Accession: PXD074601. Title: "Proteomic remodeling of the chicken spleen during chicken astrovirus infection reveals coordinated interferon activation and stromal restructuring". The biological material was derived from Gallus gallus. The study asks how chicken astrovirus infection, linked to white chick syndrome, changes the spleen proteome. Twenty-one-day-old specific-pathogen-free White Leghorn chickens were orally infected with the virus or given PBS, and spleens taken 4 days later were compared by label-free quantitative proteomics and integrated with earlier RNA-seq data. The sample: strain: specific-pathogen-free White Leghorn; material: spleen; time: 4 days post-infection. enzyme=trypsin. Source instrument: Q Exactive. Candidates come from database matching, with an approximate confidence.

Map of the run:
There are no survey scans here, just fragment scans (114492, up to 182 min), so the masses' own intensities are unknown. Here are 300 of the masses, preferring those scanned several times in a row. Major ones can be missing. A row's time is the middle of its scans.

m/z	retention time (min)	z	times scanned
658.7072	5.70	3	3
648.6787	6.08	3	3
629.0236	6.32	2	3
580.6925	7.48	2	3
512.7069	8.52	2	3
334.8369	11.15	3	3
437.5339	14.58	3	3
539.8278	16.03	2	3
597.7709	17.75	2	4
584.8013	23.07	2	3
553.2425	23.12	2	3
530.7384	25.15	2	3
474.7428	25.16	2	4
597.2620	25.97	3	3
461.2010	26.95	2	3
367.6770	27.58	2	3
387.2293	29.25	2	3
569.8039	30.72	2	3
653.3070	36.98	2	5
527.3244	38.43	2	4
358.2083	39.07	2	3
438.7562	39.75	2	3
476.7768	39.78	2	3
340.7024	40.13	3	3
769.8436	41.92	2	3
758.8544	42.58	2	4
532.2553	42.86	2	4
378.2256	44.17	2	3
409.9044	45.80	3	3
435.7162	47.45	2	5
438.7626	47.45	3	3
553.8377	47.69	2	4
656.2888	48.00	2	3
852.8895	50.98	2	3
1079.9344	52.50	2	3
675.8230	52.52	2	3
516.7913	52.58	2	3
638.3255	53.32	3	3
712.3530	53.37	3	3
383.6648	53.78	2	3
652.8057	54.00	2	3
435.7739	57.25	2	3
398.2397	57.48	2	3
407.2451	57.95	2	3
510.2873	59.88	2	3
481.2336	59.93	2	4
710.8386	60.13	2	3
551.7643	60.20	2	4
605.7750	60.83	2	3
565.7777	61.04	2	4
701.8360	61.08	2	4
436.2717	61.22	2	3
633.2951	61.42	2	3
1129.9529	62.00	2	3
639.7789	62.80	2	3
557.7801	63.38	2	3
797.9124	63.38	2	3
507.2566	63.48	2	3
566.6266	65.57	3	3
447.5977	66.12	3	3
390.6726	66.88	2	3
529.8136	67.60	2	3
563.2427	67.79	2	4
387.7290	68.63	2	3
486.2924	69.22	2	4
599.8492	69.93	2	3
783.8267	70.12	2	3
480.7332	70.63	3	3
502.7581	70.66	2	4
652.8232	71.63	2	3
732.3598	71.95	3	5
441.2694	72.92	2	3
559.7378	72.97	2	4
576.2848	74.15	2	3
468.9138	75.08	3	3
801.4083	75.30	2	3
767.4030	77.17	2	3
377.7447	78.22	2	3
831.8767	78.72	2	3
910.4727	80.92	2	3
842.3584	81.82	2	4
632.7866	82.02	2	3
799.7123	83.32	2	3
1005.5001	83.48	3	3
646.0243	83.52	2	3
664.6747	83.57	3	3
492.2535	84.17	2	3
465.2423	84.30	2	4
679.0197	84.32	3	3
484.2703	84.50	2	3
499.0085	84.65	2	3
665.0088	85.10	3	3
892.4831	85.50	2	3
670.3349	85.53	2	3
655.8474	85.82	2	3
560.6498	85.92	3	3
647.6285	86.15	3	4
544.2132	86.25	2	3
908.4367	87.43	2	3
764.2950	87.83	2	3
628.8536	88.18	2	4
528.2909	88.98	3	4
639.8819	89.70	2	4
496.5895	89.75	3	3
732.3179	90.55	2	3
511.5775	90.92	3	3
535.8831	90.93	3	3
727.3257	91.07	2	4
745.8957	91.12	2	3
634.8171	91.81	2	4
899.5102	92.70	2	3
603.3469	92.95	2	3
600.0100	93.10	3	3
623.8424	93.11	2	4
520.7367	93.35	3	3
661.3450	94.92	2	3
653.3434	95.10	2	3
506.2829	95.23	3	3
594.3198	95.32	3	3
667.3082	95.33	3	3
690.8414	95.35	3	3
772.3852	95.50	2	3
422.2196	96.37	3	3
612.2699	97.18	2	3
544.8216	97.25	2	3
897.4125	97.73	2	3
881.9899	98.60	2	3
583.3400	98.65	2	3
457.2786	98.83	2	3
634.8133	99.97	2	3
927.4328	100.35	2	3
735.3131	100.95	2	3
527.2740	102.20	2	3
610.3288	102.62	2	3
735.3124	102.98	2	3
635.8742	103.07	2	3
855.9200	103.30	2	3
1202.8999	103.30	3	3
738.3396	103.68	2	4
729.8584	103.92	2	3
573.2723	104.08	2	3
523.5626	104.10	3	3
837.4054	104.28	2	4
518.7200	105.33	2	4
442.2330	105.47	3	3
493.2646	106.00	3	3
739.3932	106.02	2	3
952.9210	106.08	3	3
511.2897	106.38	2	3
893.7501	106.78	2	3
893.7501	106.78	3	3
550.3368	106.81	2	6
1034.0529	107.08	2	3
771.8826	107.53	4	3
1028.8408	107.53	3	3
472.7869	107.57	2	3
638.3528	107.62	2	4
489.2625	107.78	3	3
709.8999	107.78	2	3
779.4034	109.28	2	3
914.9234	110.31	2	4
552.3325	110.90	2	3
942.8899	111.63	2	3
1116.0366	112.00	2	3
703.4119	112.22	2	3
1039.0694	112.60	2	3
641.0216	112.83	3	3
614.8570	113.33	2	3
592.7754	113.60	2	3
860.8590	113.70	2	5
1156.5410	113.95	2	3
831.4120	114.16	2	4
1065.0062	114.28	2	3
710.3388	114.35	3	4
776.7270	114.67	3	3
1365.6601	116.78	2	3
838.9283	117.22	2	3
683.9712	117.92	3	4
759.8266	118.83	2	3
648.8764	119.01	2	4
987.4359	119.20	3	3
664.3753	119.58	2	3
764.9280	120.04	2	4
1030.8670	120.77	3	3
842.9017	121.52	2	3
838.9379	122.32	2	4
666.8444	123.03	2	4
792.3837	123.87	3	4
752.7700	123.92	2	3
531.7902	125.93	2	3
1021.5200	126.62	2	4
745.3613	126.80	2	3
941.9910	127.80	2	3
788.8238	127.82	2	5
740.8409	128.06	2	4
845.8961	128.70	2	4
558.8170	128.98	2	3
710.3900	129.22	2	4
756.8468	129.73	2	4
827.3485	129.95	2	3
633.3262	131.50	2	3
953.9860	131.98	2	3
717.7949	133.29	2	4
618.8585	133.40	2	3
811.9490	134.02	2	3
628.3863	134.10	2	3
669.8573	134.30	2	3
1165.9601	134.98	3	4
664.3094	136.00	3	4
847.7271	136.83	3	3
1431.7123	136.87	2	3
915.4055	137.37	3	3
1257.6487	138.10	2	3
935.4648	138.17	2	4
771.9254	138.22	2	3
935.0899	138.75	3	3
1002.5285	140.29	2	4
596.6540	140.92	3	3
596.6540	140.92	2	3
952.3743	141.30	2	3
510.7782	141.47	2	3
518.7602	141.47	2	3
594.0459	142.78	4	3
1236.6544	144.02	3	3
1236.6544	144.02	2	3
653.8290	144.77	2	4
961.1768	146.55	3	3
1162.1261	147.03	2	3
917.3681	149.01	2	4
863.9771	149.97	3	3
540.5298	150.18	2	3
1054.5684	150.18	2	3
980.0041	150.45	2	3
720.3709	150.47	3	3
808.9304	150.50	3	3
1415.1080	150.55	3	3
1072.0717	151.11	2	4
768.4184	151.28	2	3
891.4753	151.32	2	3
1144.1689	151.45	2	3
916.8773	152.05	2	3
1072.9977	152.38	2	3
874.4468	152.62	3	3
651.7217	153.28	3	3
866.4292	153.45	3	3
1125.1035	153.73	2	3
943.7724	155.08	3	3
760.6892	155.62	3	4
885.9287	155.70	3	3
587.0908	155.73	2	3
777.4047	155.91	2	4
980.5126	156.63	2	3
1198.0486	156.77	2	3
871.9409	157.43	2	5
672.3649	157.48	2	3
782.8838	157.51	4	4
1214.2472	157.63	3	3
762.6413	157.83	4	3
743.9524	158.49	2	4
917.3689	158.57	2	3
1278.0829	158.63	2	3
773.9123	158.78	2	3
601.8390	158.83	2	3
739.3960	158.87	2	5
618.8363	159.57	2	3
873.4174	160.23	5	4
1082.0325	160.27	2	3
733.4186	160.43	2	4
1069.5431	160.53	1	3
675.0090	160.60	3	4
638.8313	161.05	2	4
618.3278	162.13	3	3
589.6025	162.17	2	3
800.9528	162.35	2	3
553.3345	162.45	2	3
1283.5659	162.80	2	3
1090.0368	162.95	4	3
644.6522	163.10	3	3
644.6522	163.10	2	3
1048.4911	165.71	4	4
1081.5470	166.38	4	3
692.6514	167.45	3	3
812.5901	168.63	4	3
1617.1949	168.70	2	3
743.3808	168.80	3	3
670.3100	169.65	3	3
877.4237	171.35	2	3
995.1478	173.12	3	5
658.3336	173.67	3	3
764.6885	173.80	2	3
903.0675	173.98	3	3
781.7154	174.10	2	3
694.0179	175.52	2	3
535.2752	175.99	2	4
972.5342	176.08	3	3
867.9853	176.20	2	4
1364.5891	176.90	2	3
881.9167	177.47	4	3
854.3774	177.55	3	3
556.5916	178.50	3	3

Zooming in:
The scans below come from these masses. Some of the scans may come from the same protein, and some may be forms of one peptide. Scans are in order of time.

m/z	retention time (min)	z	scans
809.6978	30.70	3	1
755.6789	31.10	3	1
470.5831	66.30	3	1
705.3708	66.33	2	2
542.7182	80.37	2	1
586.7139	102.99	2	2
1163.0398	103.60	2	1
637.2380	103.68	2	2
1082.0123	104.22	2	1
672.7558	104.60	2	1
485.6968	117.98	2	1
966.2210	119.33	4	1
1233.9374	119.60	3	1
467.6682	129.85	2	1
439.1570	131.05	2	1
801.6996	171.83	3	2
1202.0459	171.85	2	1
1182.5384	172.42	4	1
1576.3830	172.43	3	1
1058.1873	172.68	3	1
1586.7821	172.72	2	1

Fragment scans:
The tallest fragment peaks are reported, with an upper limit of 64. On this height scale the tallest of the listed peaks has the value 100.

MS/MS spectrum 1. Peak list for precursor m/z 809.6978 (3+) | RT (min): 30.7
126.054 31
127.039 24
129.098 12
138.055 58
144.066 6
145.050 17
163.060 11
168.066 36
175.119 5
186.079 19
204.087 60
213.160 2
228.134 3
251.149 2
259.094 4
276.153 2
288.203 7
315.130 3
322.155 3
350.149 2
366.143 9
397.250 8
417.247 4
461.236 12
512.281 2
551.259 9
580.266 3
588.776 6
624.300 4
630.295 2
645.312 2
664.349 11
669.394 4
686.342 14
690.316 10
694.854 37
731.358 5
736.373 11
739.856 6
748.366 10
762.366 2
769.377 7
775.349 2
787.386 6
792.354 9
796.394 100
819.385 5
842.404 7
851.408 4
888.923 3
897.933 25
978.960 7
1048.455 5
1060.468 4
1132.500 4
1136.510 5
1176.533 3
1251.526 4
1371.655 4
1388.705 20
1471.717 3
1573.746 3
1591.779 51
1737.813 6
Sequence: VLKDNGTEDEIR, glycosylated (about 1038 Da of glycan, composition uncertain)
Estimated confidence: probable, 90%
Alternative assignments: none
From: Prosaposin (PSAP, O13035)
Annotation: 175.119 is y1 | 288.203 is y2 | 417.247 is y3 | 762.366 is y6 | 819.385 is y7 | 1048.455 is y9 | 588.776 is y10^2 | 645.312 is y11^2 | 213.160 is b2 | 551.259 is b10^2 | 322.155 is y5-18^2 | 580.266 is y10-17^2 | 138.055 is oxonium HexNAc fragment | 144.066 is oxonium HexNAc fragment | 168.066 is oxonium HexNAc-2H2O | 186.079 is oxonium HexNAc-H2O | 204.087 is oxonium HexNAc | 366.143 is oxonium HexHexNAc | 694.854 is Y0^2 | 796.394 is Y1^2 | 897.933 is Y2^2 | 978.960 is Y3^2 | 1388.705 is Y0 | 1591.779 is Y1

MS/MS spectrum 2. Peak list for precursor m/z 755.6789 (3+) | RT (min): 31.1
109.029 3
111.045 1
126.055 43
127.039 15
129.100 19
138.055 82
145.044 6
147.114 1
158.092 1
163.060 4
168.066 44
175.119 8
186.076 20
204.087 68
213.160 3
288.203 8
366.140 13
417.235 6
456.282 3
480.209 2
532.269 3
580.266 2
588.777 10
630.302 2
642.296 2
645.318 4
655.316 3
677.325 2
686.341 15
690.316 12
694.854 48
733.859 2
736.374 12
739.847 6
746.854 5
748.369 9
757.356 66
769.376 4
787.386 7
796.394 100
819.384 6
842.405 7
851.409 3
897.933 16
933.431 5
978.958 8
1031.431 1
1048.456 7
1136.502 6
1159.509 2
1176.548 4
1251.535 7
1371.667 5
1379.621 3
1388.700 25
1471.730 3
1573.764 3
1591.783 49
Sequence: VLKDNGTEDEIR with an N-glycan of about 876 Da, composition not settled
Estimated confidence: probable, 90%
Alternative assignments: none
From: Prosaposin (PSAP, O13035)
Annotation: 175.119 is y1 | 288.203 is y2 | 532.269 is y4 | 819.384 is y7 | 933.431 is y8 | 1048.456 is y9 | 1176.548 is y10 | 588.777 is y10^2 | 645.318 is y11^2 | 213.160 is b2 | 456.282 is b4 | 158.092 is y1-17 | 1031.431 is y9-17 | 580.266 is y10-17^2 | 138.055 is oxonium HexNAc fragment | 168.066 is oxonium HexNAc-2H2O | 186.076 is oxonium HexNAc-H2O | 204.087 is oxonium HexNAc | 366.140 is oxonium HexHexNAc | 694.854 is Y0^2 | 796.394 is Y1^2 | 897.933 is Y2^2 | 978.958 is Y3^2 | 1388.700 is Y0 | 1591.783 is Y1

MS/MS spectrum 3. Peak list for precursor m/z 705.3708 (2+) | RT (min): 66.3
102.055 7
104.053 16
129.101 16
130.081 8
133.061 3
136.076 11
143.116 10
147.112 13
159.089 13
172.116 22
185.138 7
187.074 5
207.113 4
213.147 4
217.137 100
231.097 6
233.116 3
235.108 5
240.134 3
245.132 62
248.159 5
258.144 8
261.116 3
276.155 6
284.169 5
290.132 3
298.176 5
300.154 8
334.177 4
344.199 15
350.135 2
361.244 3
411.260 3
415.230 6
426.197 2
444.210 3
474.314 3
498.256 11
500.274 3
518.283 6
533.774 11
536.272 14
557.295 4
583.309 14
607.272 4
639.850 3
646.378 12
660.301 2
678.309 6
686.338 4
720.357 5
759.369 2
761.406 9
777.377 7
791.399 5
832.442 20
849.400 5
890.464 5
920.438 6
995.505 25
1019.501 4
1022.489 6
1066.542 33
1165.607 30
Sequence: MIVAYADKELEK
Estimated confidence: confident, 99%
Alternative assignments: none
From: Prosaposin (PSAP, O13035)
Annotation: 147.112 is y1 | 276.155 is y2 | 518.283 is y4 | 646.378 is y5 | 761.406 is y6 | 832.442 is y7 | 995.505 is y8 | 498.256 is y8^2 | 1066.542 is y9 | 533.774 is y9^2 | 1165.607 is y10 | 583.309 is y10^2 | 639.850 is y11^2 | 245.132 is b2 | 344.199 is b3 | 129.101 is y1-18 | 258.144 is y2-18 | 500.274 is y4-18 | 217.137 is a2 | 207.113 is AY-28 internal | 235.108 is AY internal | 334.177 is VAY internal | 350.135 is YAD internal | 444.210 is ADKE internal | 102.055 is E immonium | 104.053 is M immonium | 136.076 is Y immonium

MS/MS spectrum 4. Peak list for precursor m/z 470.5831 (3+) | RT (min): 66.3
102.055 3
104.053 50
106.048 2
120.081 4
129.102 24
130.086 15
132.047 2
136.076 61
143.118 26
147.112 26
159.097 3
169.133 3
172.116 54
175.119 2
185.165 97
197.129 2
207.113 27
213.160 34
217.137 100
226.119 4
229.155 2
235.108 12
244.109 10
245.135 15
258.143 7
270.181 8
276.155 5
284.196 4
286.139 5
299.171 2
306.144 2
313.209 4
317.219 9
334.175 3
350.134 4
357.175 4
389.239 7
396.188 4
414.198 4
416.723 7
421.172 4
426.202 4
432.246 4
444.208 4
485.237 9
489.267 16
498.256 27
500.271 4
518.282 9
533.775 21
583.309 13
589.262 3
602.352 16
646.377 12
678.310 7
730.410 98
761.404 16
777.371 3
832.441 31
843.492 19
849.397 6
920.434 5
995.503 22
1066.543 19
The same neutral mass as scan 3, at another charge and at about the same time. Shared peaks include scan 3's y5, y6, y7, y8, y8^2, y9, y9^2 and y10^2.
Sequence: MIVAYADKELEK
Estimated confidence: confident, 99%
Alternative assignments: none
From: Prosaposin (PSAP, O13035)
Annotation: 147.112 is y1 | 276.155 is y2 | 389.239 is y3 | 518.282 is y4 | 646.377 is y5 | 761.404 is y6 | 832.441 is y7 | 416.723 is y7^2 | 995.503 is y8 | 498.256 is y8^2 | 1066.543 is y9 | 533.775 is y9^2 | 583.309 is y10^2 | 245.135 is b2 | 129.102 is y1-18 | 130.086 is y1-17 | 258.143 is y2-18 | 500.271 is y4-18 | 217.137 is a2 | 185.165 is IV-28 internal | 207.113 is AY-28 internal | 213.160 is IV internal | 235.108 is AY internal | 284.196 is IVA internal | 306.144 is AYA internal | 334.175 is VAY internal | 350.134 is YAD internal | 421.172 is AYAD internal | 444.208 is ADKE internal | 102.055 is E immonium | 104.053 is M immonium | 136.076 is Y immonium

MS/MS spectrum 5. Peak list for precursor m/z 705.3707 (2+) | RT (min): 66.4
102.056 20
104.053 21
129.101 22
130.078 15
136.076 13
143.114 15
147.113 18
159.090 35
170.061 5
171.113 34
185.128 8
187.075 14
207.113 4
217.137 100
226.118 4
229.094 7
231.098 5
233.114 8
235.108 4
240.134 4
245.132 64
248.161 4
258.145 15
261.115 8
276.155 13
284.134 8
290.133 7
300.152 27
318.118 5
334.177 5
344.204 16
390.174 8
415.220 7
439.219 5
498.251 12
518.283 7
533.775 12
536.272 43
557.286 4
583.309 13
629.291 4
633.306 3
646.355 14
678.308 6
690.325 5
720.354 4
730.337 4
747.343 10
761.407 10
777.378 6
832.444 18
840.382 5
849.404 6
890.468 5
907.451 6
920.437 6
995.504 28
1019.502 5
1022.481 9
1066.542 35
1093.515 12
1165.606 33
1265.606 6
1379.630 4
Same precursor as scan 3 and at about the same time. The peaks in common include scan 3's y6, y7, y8, y8^2, y9, y9^2, y10 and y10^2.
Sequence: MIVAYADKELEK
Estimated confidence: confident, 99%
Alternative assignments: none
From: Prosaposin (PSAP, O13035)
Annotation: 147.113 is y1 | 276.155 is y2 | 518.283 is y4 | 761.407 is y6 | 832.444 is y7 | 995.504 is y8 | 498.251 is y8^2 | 1066.542 is y9 | 533.775 is y9^2 | 1165.606 is y10 | 583.309 is y10^2 | 245.132 is b2 | 344.204 is b3 | 129.101 is y1-18 | 258.145 is y2-18 | 217.137 is a2 | 207.113 is AY-28 internal | 235.108 is AY internal | 334.177 is VAY internal | 102.056 is E immonium | 104.053 is M immonium | 136.076 is Y immonium
Probable co-eluting peptide: LGEMWNNTAADDKQPYEK (3+), giving 171.113 is b2 | 439.219 is y3 | 536.272 is y4 | 907.451 is y7 | 1022.481 is y8 | 1093.515 is y9 | 1265.606 is y11

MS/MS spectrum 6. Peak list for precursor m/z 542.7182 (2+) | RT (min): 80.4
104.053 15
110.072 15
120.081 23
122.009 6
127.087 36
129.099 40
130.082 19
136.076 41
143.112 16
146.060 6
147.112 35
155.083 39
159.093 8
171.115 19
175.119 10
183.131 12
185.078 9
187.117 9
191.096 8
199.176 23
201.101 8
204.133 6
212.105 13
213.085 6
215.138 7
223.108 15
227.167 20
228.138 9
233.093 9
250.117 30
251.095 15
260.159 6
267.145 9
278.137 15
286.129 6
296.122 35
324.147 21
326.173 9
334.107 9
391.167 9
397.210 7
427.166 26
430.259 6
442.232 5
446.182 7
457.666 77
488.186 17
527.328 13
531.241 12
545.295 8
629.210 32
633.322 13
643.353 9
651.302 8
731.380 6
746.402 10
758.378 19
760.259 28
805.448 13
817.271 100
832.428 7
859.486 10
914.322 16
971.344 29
Sequence: LGPGMSDMC[Methylthio]K
Estimated confidence: confident, 99%
Alternative assignments: none
From: Prosaposin (PSAP, O13035)
Annotation: 147.112 is y1 | 629.210 is y5 | 760.259 is y6 | 817.271 is y7 | 914.322 is y8 | 457.666 is y8^2 | 971.344 is y9 | 171.115 is b2 | 212.105 is GPG internal | 334.107 is MSD internal | 104.053 is M immonium

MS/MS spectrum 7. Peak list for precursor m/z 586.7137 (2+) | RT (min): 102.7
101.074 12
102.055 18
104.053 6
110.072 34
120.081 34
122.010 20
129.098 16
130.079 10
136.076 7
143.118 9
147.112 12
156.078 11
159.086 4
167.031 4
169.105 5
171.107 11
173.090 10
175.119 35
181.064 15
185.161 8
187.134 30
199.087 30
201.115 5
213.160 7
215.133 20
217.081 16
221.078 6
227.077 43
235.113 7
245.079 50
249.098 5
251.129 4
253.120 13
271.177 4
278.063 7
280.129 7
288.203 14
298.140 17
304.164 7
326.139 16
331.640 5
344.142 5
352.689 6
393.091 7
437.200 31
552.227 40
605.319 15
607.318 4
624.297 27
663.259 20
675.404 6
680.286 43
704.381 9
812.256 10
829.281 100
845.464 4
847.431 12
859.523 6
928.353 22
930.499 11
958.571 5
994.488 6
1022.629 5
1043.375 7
Sequence: EDVC[Methylthio]QDC[Methylthio]IR
Estimated confidence: confident, 99%
Alternative assignments: none
From: Prosaposin (PSAP, O13035)
Annotation: 175.119 is y1 | 288.203 is y2 | 437.200 is y3 | 552.227 is y4 | 680.286 is y5 | 829.281 is y6 | 928.353 is y7 | 1043.375 is y8 | 245.079 is b2 | 344.142 is b3 | 271.177 is y2-17 | 663.259 is y5-17 | 331.640 is y5-18^2 | 812.256 is y6-17 | 102.055 is a1 | 217.081 is a2 | 278.063 is C[Methylthio]Q internal | 393.091 is C[Methylthio]QD internal

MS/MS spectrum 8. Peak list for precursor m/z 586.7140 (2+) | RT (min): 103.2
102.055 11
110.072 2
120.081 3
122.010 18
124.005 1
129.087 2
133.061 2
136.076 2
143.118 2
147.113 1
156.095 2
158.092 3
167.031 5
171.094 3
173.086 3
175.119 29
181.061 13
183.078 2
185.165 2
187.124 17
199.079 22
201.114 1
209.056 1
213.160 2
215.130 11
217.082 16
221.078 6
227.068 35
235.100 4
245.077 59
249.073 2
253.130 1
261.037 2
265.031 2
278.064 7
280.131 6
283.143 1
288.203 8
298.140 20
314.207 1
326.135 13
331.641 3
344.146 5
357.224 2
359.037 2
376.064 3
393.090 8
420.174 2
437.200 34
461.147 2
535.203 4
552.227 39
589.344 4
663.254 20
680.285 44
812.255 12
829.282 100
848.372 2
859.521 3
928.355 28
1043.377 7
The same precursor as scan 7. Recurring here: that scan's y1, y2, y3, y4, y5, y6, y7 and y8.
Sequence: EDVC[Methylthio]QDC[Methylthio]IR
Estimated confidence: confident, 99%
Alternative assignments: none
From: Prosaposin (PSAP, O13035)
Annotation: 175.119 is y1 | 288.203 is y2 | 437.200 is y3 | 552.227 is y4 | 680.285 is y5 | 829.282 is y6 | 928.355 is y7 | 1043.377 is y8 | 245.077 is b2 | 344.146 is b3 | 158.092 is y1-17 | 420.174 is y3-17 | 535.203 is y4-17 | 663.254 is y5-17 | 331.641 is y5-18^2 | 812.255 is y6-17 | 227.068 is b2-18 | 326.135 is b3-18 | 102.055 is a1 | 217.082 is a2 | 221.078 is VC[Methylthio]-28 internal | 249.073 is VC[Methylthio] internal | 265.031 is DC[Methylthio] internal | 278.064 is C[Methylthio]Q internal | 393.090 is C[Methylthio]QD internal

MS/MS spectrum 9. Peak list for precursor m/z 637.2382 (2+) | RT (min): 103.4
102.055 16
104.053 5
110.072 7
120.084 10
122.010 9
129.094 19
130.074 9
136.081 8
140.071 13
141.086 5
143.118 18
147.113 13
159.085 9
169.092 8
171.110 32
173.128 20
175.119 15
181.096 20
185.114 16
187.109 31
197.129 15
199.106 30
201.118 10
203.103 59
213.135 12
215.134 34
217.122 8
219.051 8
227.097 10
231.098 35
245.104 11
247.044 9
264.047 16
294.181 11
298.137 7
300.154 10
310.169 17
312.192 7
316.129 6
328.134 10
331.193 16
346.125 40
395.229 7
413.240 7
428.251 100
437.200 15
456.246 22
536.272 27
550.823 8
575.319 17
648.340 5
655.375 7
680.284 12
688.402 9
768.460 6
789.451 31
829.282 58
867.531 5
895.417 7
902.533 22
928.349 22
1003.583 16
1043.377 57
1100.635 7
Against scan 8, the neutral mass is about 101.05 Da heavier. Recurring here: that scan's y1, y3, y5, y6, y7 and y8. Moved by the same mass: that scan's b2 to 346.125 (b3 here).
Sequence: TEDVC[Methylthio]QDC[Methylthio]IR
Estimated confidence: confident, 99%
Alternative assignments: none
From: Prosaposin (PSAP, O13035)
Annotation: 175.119 is y1 | 437.200 is y3 | 680.284 is y5 | 829.282 is y6 | 928.349 is y7 | 1043.377 is y8 | 231.098 is b2 | 346.125 is b3 | 203.103 is a2 | 102.055 is E immonium

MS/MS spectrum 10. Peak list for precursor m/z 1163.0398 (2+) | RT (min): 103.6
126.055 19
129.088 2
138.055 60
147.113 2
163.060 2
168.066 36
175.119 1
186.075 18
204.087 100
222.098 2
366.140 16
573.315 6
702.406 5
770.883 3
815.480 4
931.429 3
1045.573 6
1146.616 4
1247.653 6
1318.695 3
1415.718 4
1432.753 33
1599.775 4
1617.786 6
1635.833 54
Sequence: N[Glycan:HexNAc2Hex3]ATTTEIEALLEK
Estimated confidence: probable, 90%
Alternative assignments: none
From: Prosaposin (PSAP, O13035)
Annotation: 147.113 is y1 | 702.406 is y6 | 815.480 is y7 | 1045.573 is y9 | 1146.616 is y10 | 1247.653 is y11 | 1318.695 is y12 | 931.429 is b9 | 138.055 is oxonium HexNAc fragment | 168.066 is oxonium HexNAc-2H2O | 186.075 is oxonium HexNAc-H2O | 204.087 is oxonium HexNAc | 366.140 is oxonium HexHexNAc | 1432.753 is Y0 | 1635.833 is Y1

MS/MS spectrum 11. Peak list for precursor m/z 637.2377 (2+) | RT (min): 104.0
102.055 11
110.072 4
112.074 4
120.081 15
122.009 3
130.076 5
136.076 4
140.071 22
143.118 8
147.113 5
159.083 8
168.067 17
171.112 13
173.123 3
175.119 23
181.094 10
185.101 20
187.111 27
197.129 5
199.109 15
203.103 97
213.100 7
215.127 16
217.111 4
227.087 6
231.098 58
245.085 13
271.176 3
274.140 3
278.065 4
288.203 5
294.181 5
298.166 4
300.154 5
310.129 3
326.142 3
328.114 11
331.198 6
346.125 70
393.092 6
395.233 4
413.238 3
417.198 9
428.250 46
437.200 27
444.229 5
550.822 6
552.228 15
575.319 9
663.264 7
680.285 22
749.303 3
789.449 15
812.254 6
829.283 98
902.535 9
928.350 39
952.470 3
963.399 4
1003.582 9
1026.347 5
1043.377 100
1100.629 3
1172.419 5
Same precursor as scan 9. Shared peaks include scan 9's b2, b3, y1, y3, y5, y6, y7 and y8.
Sequence: TEDVC[Methylthio]QDC[Methylthio]IR
Estimated confidence: confident, 99%
Alternative assignments: none
From: Prosaposin (PSAP, O13035)
Annotation: 175.119 is y1 | 288.203 is y2 | 437.200 is y3 | 552.228 is y4 | 680.285 is y5 | 829.283 is y6 | 928.350 is y7 | 1043.377 is y8 | 1172.419 is y9 | 231.098 is b2 | 346.125 is b3 | 271.176 is y2-17 | 663.264 is y5-17 | 812.254 is y6-17 | 1026.347 is y8-17 | 328.114 is b3-18 | 203.103 is a2 | 278.065 is C[Methylthio]Q internal | 393.092 is C[Methylthio]QD internal | 102.055 is E immonium

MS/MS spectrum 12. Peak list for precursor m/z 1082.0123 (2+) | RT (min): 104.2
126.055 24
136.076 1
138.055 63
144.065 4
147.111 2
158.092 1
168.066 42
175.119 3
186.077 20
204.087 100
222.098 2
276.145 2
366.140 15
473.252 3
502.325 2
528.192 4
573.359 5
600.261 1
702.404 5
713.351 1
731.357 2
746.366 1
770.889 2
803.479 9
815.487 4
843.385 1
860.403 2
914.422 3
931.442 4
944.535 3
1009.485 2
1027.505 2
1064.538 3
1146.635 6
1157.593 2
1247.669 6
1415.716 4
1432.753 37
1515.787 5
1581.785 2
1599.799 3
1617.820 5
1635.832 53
Sequence: N[Glycan:HexNAc2Hex2]ATTTEIEALLEK
Estimated confidence: probable, 90%
Alternative assignments: none
From: Prosaposin (PSAP, O13035)
Annotation: 147.111 is y1 | 502.325 is y4 | 573.359 is y5 | 702.404 is y6 | 815.487 is y7 | 944.535 is y8 | 1146.635 is y10 | 1247.669 is y11 | 731.357 is b7 | 860.403 is b8 | 931.442 is b9 | 1157.593 is b11 | 600.261 is b6-18 | 713.351 is b7-18 | 843.385 is b8-17 | 914.422 is b9-17 | 1027.505 is b10-17 | 158.092 is a2 | 138.055 is oxonium HexNAc fragment | 144.065 is oxonium HexNAc fragment | 168.066 is oxonium HexNAc-2H2O | 186.077 is oxonium HexNAc-H2O | 204.087 is oxonium HexNAc | 366.140 is oxonium HexHexNAc | 528.192 is oxonium Hex2HexNAc | 1432.753 is Y0 | 1635.832 is Y1

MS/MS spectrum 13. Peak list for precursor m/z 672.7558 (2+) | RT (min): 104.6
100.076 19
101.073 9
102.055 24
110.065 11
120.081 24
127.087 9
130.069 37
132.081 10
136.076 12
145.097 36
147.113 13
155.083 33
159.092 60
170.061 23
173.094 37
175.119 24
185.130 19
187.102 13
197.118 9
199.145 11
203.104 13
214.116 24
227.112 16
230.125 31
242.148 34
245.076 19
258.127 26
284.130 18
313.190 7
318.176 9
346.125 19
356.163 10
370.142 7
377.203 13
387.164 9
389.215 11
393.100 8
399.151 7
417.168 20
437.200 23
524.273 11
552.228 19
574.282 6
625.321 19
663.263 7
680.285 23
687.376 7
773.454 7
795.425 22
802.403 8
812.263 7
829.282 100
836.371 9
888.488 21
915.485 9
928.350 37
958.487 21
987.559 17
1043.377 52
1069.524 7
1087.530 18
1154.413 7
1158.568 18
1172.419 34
Against scan 9, the neutral mass is about 71.04 Da heavier. Recurring here: that scan's y1, y3, y5, y6, y7 and y8.
Sequence: ATEDVC[Methylthio]QDC[Methylthio]IR
Estimated confidence: confident, 99%
Alternative assignments: none
From: Prosaposin (PSAP, O13035)
Annotation: 175.119 is y1 | 437.200 is y3 | 552.228 is y4 | 680.285 is y5 | 829.282 is y6 | 928.350 is y7 | 1043.377 is y8 | 1172.419 is y9 | 173.094 is b2 | 663.263 is y5-17 | 812.263 is y6-17 | 1154.413 is y9-18 | 155.083 is b2-18 | 399.151 is b4-18 | 145.097 is a2 | 346.125 is TED internal | 102.055 is E immonium

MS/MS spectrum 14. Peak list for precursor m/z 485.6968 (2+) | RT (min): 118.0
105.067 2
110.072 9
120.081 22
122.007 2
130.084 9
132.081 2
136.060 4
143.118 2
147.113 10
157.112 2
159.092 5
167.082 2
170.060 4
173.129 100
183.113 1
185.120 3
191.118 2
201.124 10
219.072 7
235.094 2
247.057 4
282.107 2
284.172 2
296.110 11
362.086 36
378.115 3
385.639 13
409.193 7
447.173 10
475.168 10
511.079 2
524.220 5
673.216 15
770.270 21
Sequence: SIPC[Methylthio]DLC[Methylthio]K
Estimated confidence: confident, 99%
Alternative assignments: none
From: Prosaposin (PSAP, O13035)
Annotation: 147.113 is y1 | 296.110 is y2 | 409.193 is y3 | 524.220 is y4 | 673.216 is y5 | 770.270 is y6 | 385.639 is y6^2 | 201.124 is b2 | 447.173 is b4 | 183.113 is b2-18 | 173.129 is a2 | 247.057 is PC[Methylthio] internal | 362.086 is PC[Methylthio]D internal | 378.115 is C[Methylthio]DL internal | 475.168 is IPC[Methylthio]D internal

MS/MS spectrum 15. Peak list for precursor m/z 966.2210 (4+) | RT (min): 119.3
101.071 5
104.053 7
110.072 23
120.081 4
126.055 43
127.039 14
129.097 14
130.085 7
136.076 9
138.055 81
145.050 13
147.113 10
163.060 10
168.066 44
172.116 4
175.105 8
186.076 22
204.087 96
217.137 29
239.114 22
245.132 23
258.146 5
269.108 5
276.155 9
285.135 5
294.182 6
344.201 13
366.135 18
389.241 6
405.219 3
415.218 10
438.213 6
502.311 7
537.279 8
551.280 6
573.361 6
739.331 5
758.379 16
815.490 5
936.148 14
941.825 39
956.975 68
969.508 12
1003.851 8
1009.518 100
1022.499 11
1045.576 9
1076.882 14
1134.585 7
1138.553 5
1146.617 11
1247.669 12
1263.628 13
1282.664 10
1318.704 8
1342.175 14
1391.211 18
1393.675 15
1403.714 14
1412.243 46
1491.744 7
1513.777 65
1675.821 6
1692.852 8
Sequence: MIVAYADKELEKNATTTEIEALLEK carrying about 1038 Da of N-glycan of unsettled composition
Estimated confidence: probable, 90%
Alternative assignments: none
From: Prosaposin (PSAP, O13035)
Annotation: 147.113 is y1 | 276.155 is y2 | 389.241 is y3 | 573.361 is y5 | 815.490 is y7 | 1045.576 is y9 | 1146.617 is y10 | 1247.669 is y11 | 1318.704 is y12 | 245.132 is b2 | 344.201 is b3 | 1134.585 is b10 | 1263.628 is b11 | 130.085 is y1-17 | 258.146 is y2-18 | 438.213 is b8-17^2 | 217.137 is a2 | 138.055 is oxonium HexNAc fragment | 168.066 is oxonium HexNAc-2H2O | 186.076 is oxonium HexNAc-H2O | 204.087 is oxonium HexNAc | 366.135 is oxonium HexHexNAc | 941.825 is Y0^3 | 1009.518 is Y1^3 | 1412.243 is Y0^2 | 1513.777 is Y1^2 | 104.053 is M immonium | 136.076 is Y immonium

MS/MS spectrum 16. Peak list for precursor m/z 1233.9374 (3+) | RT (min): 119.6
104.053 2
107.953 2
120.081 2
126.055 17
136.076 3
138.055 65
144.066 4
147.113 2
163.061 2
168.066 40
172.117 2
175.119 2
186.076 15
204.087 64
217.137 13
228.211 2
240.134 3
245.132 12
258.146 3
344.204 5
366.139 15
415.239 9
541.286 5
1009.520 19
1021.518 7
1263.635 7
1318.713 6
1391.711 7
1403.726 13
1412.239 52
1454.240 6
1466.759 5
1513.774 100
Sequence: MIVAYADKELEKNATTTEIEALLEK with an N-glycan of about 876 Da, composition not settled
Estimated confidence: probable, 90%
Alternative assignments: none
From: Prosaposin (PSAP, O13035)
Annotation: 147.113 is y1 | 1318.713 is y12 | 245.132 is b2 | 344.204 is b3 | 415.239 is b4 | 1021.518 is b9 | 1263.635 is b11 | 1391.711 is b12 | 258.146 is y2-18 | 217.137 is a2 | 138.055 is oxonium HexNAc fragment | 144.066 is oxonium HexNAc fragment | 168.066 is oxonium HexNAc-2H2O | 186.076 is oxonium HexNAc-H2O | 204.087 is oxonium HexNAc | 366.139 is oxonium HexHexNAc | 1009.520 is Y1^3 | 1412.239 is Y0^2 | 1513.774 is Y1^2 | 104.053 is M immonium | 136.076 is Y immonium

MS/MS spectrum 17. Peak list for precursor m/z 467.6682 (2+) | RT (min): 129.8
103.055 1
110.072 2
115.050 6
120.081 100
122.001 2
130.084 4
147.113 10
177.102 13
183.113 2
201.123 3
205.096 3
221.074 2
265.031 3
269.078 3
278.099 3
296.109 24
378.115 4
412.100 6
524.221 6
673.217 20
Sequence: GGFC[Methylthio]DIC[Methylthio]K
Estimated confidence: confident, 99%
Alternative assignments: none
From: Prosaposin (PSAP, O13035)
Annotation: 147.113 is y1 | 296.109 is y2 | 524.221 is y4 | 673.217 is y5 | 115.050 is b2 | 278.099 is y2-18 | 177.102 is GF-28 internal | 205.096 is GF internal | 265.031 is C[Methylthio]D internal | 378.115 is C[Methylthio]DI internal | 412.100 is FC[Methylthio]D internal | 120.081 is F immonium

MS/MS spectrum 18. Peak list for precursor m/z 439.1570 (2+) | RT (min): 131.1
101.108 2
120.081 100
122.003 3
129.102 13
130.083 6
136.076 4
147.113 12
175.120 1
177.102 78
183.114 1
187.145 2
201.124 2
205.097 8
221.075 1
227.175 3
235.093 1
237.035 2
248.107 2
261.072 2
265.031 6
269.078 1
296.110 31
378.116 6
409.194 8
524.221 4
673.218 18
Relative to scan 17, this peptide measures about 57.02 Da lighter. Shared peaks include scan 17's y1, y2, y4 and y5.
Sequence: GFC[Methylthio]DIC[Methylthio]K
Estimated confidence: confident, 99%
Alternative assignments: none
From: Prosaposin (PSAP, O13035)
Annotation: 147.113 is y1 | 296.110 is y2 | 409.194 is y3 | 524.221 is y4 | 673.218 is y5 | 205.097 is b2 | 129.102 is y1-18 | 177.102 is a2 | 237.035 is C[Methylthio]D-28 internal | 265.031 is C[Methylthio]D internal | 378.116 is C[Methylthio]DI internal | 101.108 is K immonium | 120.081 is F immonium

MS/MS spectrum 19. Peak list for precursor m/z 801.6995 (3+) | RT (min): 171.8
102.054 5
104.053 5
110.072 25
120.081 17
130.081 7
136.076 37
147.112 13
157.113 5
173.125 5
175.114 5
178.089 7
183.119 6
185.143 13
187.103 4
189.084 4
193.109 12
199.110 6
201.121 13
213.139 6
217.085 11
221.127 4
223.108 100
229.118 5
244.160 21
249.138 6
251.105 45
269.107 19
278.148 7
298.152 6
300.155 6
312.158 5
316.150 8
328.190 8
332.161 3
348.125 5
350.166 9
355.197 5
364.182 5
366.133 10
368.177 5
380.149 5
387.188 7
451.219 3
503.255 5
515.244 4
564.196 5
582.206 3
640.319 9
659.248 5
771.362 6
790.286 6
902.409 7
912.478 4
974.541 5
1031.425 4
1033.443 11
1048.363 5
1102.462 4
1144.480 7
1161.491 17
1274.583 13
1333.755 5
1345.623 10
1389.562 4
Sequence: SYISEYSDLAIQMMMHMQPK
Estimated confidence: confident, 99%
Alternative assignments: none
From: a variant or close relative of Prosaposin (PSAP, O13035)
Annotation: 147.112 is y1 | 503.255 is y4 | 640.319 is y5 | 771.362 is y6 | 902.409 is y7 | 1033.443 is y8 | 1161.491 is y9 | 1274.583 is y10 | 1345.623 is y11 | 251.105 is b2 | 364.182 is b3 | 451.219 is b4 | 355.197 is y3-17 | 312.158 is y5-17^2 | 1144.480 is y9-17 | 223.108 is a2 | 201.121 is IS internal | 229.118 is DL internal | 269.107 is MH internal | 300.155 is DLA internal | 316.150 is SDL internal | 387.188 is SDLA internal | 102.054 is E immonium | 104.053 is M immonium | 110.072 is H immonium | 136.076 is Y immonium

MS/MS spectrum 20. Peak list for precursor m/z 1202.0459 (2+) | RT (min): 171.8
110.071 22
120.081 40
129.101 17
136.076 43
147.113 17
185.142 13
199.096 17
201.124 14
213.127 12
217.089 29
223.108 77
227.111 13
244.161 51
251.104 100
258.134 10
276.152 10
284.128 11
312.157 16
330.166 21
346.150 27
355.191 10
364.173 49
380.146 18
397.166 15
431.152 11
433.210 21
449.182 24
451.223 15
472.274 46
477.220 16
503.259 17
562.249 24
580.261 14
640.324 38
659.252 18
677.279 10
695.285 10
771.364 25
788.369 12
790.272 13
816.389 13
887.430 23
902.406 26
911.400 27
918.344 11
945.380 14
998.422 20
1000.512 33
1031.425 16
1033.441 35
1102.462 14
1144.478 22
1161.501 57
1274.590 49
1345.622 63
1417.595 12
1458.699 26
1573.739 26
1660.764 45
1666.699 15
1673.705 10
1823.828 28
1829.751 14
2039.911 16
The same neutral mass as scan 19, in a different charge state and at about the same time. Recurring here: scan 19's y4, y5, y6, y7, y8, y9, y10 and y11.
Sequence: SYISEYSDLAIQMMMHMQPK
Estimated confidence: confident, 99%
Alternative assignments: none
From: a variant or close relative of Prosaposin (PSAP, O13035)
Annotation: 147.113 is y1 | 244.161 is y2 | 503.259 is y4 | 640.324 is y5 | 771.364 is y6 | 902.406 is y7 | 1033.441 is y8 | 1161.501 is y9 | 1274.590 is y10 | 1345.622 is y11 | 1458.699 is y12 | 1573.739 is y13 | 1660.764 is y14 | 1823.828 is y15 | 2039.911 is y17 | 251.104 is b2 | 451.223 is b4 | 580.261 is b5 | 945.380 is b8 | 129.101 is y1-18 | 355.191 is y3-17 | 1144.478 is y9-17 | 433.210 is b4-18 | 562.249 is b5-18 | 223.108 is a2 | 201.124 is IS internal | 312.157 is ISE-18 internal | 330.166 is ISE internal | 380.146 is SEY internal | 397.166 is HMQ internal | 110.071 is H immonium | 136.076 is Y immonium

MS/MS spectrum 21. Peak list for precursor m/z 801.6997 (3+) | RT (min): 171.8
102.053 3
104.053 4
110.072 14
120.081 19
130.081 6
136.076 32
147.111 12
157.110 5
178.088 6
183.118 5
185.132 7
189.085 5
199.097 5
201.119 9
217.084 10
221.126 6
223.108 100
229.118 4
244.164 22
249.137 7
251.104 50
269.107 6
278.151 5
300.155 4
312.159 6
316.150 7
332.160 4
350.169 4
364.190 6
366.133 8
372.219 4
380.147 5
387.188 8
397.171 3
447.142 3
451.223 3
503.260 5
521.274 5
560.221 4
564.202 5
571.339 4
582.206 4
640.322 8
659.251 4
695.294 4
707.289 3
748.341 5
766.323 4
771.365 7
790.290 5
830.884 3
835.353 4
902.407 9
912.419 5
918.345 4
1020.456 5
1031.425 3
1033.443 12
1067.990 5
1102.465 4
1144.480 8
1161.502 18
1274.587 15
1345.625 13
The same neutral mass as scan 20, in a different charge state and at about the same time. The peaks in common include scan 20's y4, y5, y6, y7, y8, y9, y10 and y11.
Sequence: SYISEYSDLAIQMMMHMQPK
Estimated confidence: confident, 99%
Alternative assignments: none
From: a variant or close relative of Prosaposin (PSAP, O13035)
Annotation: 147.111 is y1 | 244.164 is y2 | 372.219 is y3 | 503.260 is y4 | 640.322 is y5 | 771.365 is y6 | 902.407 is y7 | 1033.443 is y8 | 1161.502 is y9 | 1274.587 is y10 | 1345.625 is y11 | 830.884 is y14^2 | 912.419 is y15^2 | 1020.456 is y17^2 | 251.104 is b2 | 364.190 is b3 | 451.223 is b4 | 1144.480 is y9-17 | 1067.990 is y18-18^2 | 223.108 is a2 | 229.118 is DL internal | 269.107 is MH internal | 300.155 is DLA internal | 316.150 is SDL internal | 380.147 is SEY internal | 387.188 is SDLA internal | 104.053 is M immonium | 110.072 is H immonium | 136.076 is Y immonium

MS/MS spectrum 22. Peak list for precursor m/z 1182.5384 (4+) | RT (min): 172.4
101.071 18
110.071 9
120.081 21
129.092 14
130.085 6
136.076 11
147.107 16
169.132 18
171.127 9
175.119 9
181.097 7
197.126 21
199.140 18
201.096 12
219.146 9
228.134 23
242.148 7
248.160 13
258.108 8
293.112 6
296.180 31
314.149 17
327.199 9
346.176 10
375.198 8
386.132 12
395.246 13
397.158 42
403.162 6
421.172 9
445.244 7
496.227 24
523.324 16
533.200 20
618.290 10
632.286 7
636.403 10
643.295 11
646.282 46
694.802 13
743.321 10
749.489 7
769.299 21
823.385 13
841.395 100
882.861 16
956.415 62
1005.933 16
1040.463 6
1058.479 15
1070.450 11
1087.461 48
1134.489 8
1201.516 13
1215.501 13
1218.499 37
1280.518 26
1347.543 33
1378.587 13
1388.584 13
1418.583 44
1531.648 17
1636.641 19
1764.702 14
Sequence: VC[Methylthio]HFLPESVSDQC[Methylthio]VQFVEQYEPVVVQLLAEMMDPTFVC[Methylthio]TK selected as M+1
Estimated confidence: confident, 98%
Alternative assignments: none
From: Prosaposin (PSAP, O13035)
Annotation: 248.160 is y2 | 397.158 is y3 | 496.227 is y4 | 643.295 is y5 | 841.395 is y7 | 956.415 is y8 | 1087.461 is y9 | 1218.499 is y10 | 1347.543 is y11 | 1418.583 is y12 | 1531.648 is y13 | 386.132 is b3 | 533.200 is b4 | 646.282 is b5 | 1058.479 is b9 | 1388.584 is b12 | 694.802 is b12^2 | 769.299 is b13^2 | 1636.641 is b14 | 1764.702 is b15 | 882.861 is b15^2 | 1005.933 is b17^2 | 1070.450 is b18^2 | 1134.489 is b19^2 | 1280.518 is b21^2 | 1378.587 is b23^2 | 130.085 is y1-17 | 823.385 is y7-18 | 1040.463 is b9-18 | 618.290 is a5 | 169.132 is PV-28 internal | 197.126 is PV internal | 228.134 is VQ internal | 242.148 is QL internal | 258.108 is EQ internal | 293.112 is YE internal | 346.176 is PTF internal | 403.162 is EQY-18 internal | 421.172 is EQY internal | 445.244 is PTFV internal | 523.324 is PVVVQ internal | 636.403 is PVVVQL internal | 101.071 is Q immonium | 110.071 is H immonium | 120.081 is F immonium | 136.076 is Y immonium

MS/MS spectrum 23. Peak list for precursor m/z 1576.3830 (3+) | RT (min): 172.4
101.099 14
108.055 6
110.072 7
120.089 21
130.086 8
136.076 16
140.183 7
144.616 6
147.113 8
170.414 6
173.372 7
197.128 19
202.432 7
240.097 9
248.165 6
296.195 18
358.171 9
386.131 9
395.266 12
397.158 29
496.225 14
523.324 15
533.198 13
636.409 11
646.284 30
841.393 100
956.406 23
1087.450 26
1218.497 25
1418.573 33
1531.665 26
Sequence: VC[Methylthio]HFLPESVSDQC[Methylthio]VQFVEQYEPVVVQLLAEMMDPTFVC[Methylthio]TK selected as M+1
Estimated confidence: probable, 85%
Alternative assignments: something else - unlikely, 15%
From: Prosaposin (PSAP, O13035)
Annotation: 147.113 is y1 | 248.165 is y2 | 397.158 is y3 | 496.225 is y4 | 841.393 is y7 | 956.406 is y8 | 1087.450 is y9 | 1218.497 is y10 | 1418.573 is y12 | 1531.665 is y13 | 386.131 is b3 | 533.198 is b4 | 646.284 is b5 | 130.086 is y1-17 | 197.128 is PV internal | 296.195 is PVV internal | 395.266 is PVVV internal | 523.324 is PVVVQ internal | 636.409 is PVVVQL internal | 110.072 is H immonium | 136.076 is Y immonium

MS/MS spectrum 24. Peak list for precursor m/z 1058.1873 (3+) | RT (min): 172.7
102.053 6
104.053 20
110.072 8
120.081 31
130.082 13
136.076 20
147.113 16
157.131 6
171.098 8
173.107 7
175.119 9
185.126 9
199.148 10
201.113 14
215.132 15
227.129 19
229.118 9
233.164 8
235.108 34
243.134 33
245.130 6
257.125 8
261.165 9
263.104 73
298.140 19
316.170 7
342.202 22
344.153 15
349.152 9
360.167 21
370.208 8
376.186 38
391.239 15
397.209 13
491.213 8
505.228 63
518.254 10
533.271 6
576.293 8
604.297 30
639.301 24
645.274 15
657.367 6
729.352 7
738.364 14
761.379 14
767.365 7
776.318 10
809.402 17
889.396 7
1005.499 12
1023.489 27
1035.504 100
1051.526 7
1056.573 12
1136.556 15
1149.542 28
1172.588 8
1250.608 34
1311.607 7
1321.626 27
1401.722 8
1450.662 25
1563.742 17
Sequence: DFIEVYGQALIDMLLEATNPEAVC[Methylthio]VMLK selected as M+1
Estimated confidence: confident, 99%
Alternative assignments: none
From: Prosaposin (PSAP, O13035)
Annotation: 147.113 is y1 | 391.239 is y3 | 639.301 is y5 | 738.364 is y6 | 809.402 is y7 | 1035.504 is y9 | 518.254 is y9^2 | 1149.542 is y10 | 1250.608 is y11 | 1321.626 is y12 | 1450.662 is y13 | 1563.742 is y14 | 263.104 is b2 | 376.186 is b3 | 505.228 is b4 | 604.297 is b5 | 767.365 is b6 | 1023.489 is b9 | 1136.556 is b10 | 235.108 is a2 | 157.131 is AL-28 internal | 185.126 is AL internal | 229.118 is EV internal | 243.134 is IE internal | 245.130 is ML internal | 257.125 is GQA internal | 298.140 is PEA internal | 342.202 is IEV internal | 349.152 is YGQ internal | 370.208 is GQAL internal | 397.209 is PEAV internal | 645.274 is PEAVC[Methylthio]V internal | 104.053 is M immonium | 120.081 is F immonium | 136.076 is Y immonium

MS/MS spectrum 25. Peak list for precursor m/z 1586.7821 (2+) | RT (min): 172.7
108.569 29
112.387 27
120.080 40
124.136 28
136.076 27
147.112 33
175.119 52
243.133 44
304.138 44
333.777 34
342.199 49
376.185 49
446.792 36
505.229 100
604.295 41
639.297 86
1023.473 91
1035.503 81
Sequence: DFIEVYGQALIDMLLEATNPEAVC[Methylthio]VMLK selected as M+1
Estimated confidence: probable, 90%
Alternative assignments: none
From: Prosaposin (PSAP, O13035)
Annotation: 147.112 is y1 | 639.297 is y5 | 1035.503 is y9 | 376.185 is b3 | 505.229 is b4 | 604.295 is b5 | 1023.473 is b9 | 243.133 is IE internal | 342.199 is IEV internal | 120.080 is F immonium | 136.076 is Y immonium

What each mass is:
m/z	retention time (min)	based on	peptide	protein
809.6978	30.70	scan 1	VLKDNGTEDEIR, glycosylated (about 1038 Da of glycan, composition uncertain)	PSAP
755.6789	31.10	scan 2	VLKDNGTEDEIR, glycosylated (about 876 Da of glycan, composition uncertain)	PSAP
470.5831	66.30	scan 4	MIVAYADKELEK	PSAP
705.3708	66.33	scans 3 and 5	MIVAYADKELEK	PSAP
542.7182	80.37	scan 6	LGPGMSDMC[Methylthio]K	PSAP
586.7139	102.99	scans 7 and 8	EDVC[Methylthio]QDC[Methylthio]IR	PSAP
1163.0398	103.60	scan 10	N[Glycan:HexNAc2Hex3]ATTTEIEALLEK	PSAP
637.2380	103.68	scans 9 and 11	TEDVC[Methylthio]QDC[Methylthio]IR	PSAP
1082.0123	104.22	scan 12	N[Glycan:HexNAc2Hex2]ATTTEIEALLEK	PSAP
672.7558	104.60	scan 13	ATEDVC[Methylthio]QDC[Methylthio]IR	PSAP
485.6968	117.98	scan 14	SIPC[Methylthio]DLC[Methylthio]K	PSAP
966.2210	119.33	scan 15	MIVAYADKELEKNATTTEIEALLEK carrying about 1038 Da of N-glycan of unsettled composition	PSAP
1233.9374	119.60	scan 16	MIVAYADKELEKNATTTEIEALLEK with an N-glycan of about 876 Da, composition not settled	PSAP
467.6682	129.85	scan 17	GGFC[Methylthio]DIC[Methylthio]K	PSAP
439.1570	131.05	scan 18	GFC[Methylthio]DIC[Methylthio]K	PSAP
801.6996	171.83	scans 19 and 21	SYISEYSDLAIQMMMHMQPK	a variant or close relative of PSAP
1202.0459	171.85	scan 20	SYISEYSDLAIQMMMHMQPK	a variant or close relative of PSAP
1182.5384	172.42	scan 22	VC[Methylthio]HFLPESVSDQC[Methylthio]VQFVEQYEPVVVQLLAEMMDPTFVC[Methylthio]TK selected as M+1	PSAP
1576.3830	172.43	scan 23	VC[Methylthio]HFLPESVSDQC[Methylthio]VQFVEQYEPVVVQLLAEMMDPTFVC[Methylthio]TK selected as M+1	PSAP
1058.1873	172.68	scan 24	DFIEVYGQALIDMLLEATNPEAVC[Methylthio]VMLK selected as M+1	PSAP
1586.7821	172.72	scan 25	DFIEVYGQALIDMLLEATNPEAVC[Methylthio]VMLK selected as M+1	PSAP

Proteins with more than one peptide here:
- Scans 1, 2, 3, 4, 5, 6, 7, 8, 9, 10, 11, 12, 13, 14, 15, 16, 17, 18, 19, 20, 21, 22, 23, 24 and 25: 14 peptides of Prosaposin (PSAP, O13035) or of its close relatives.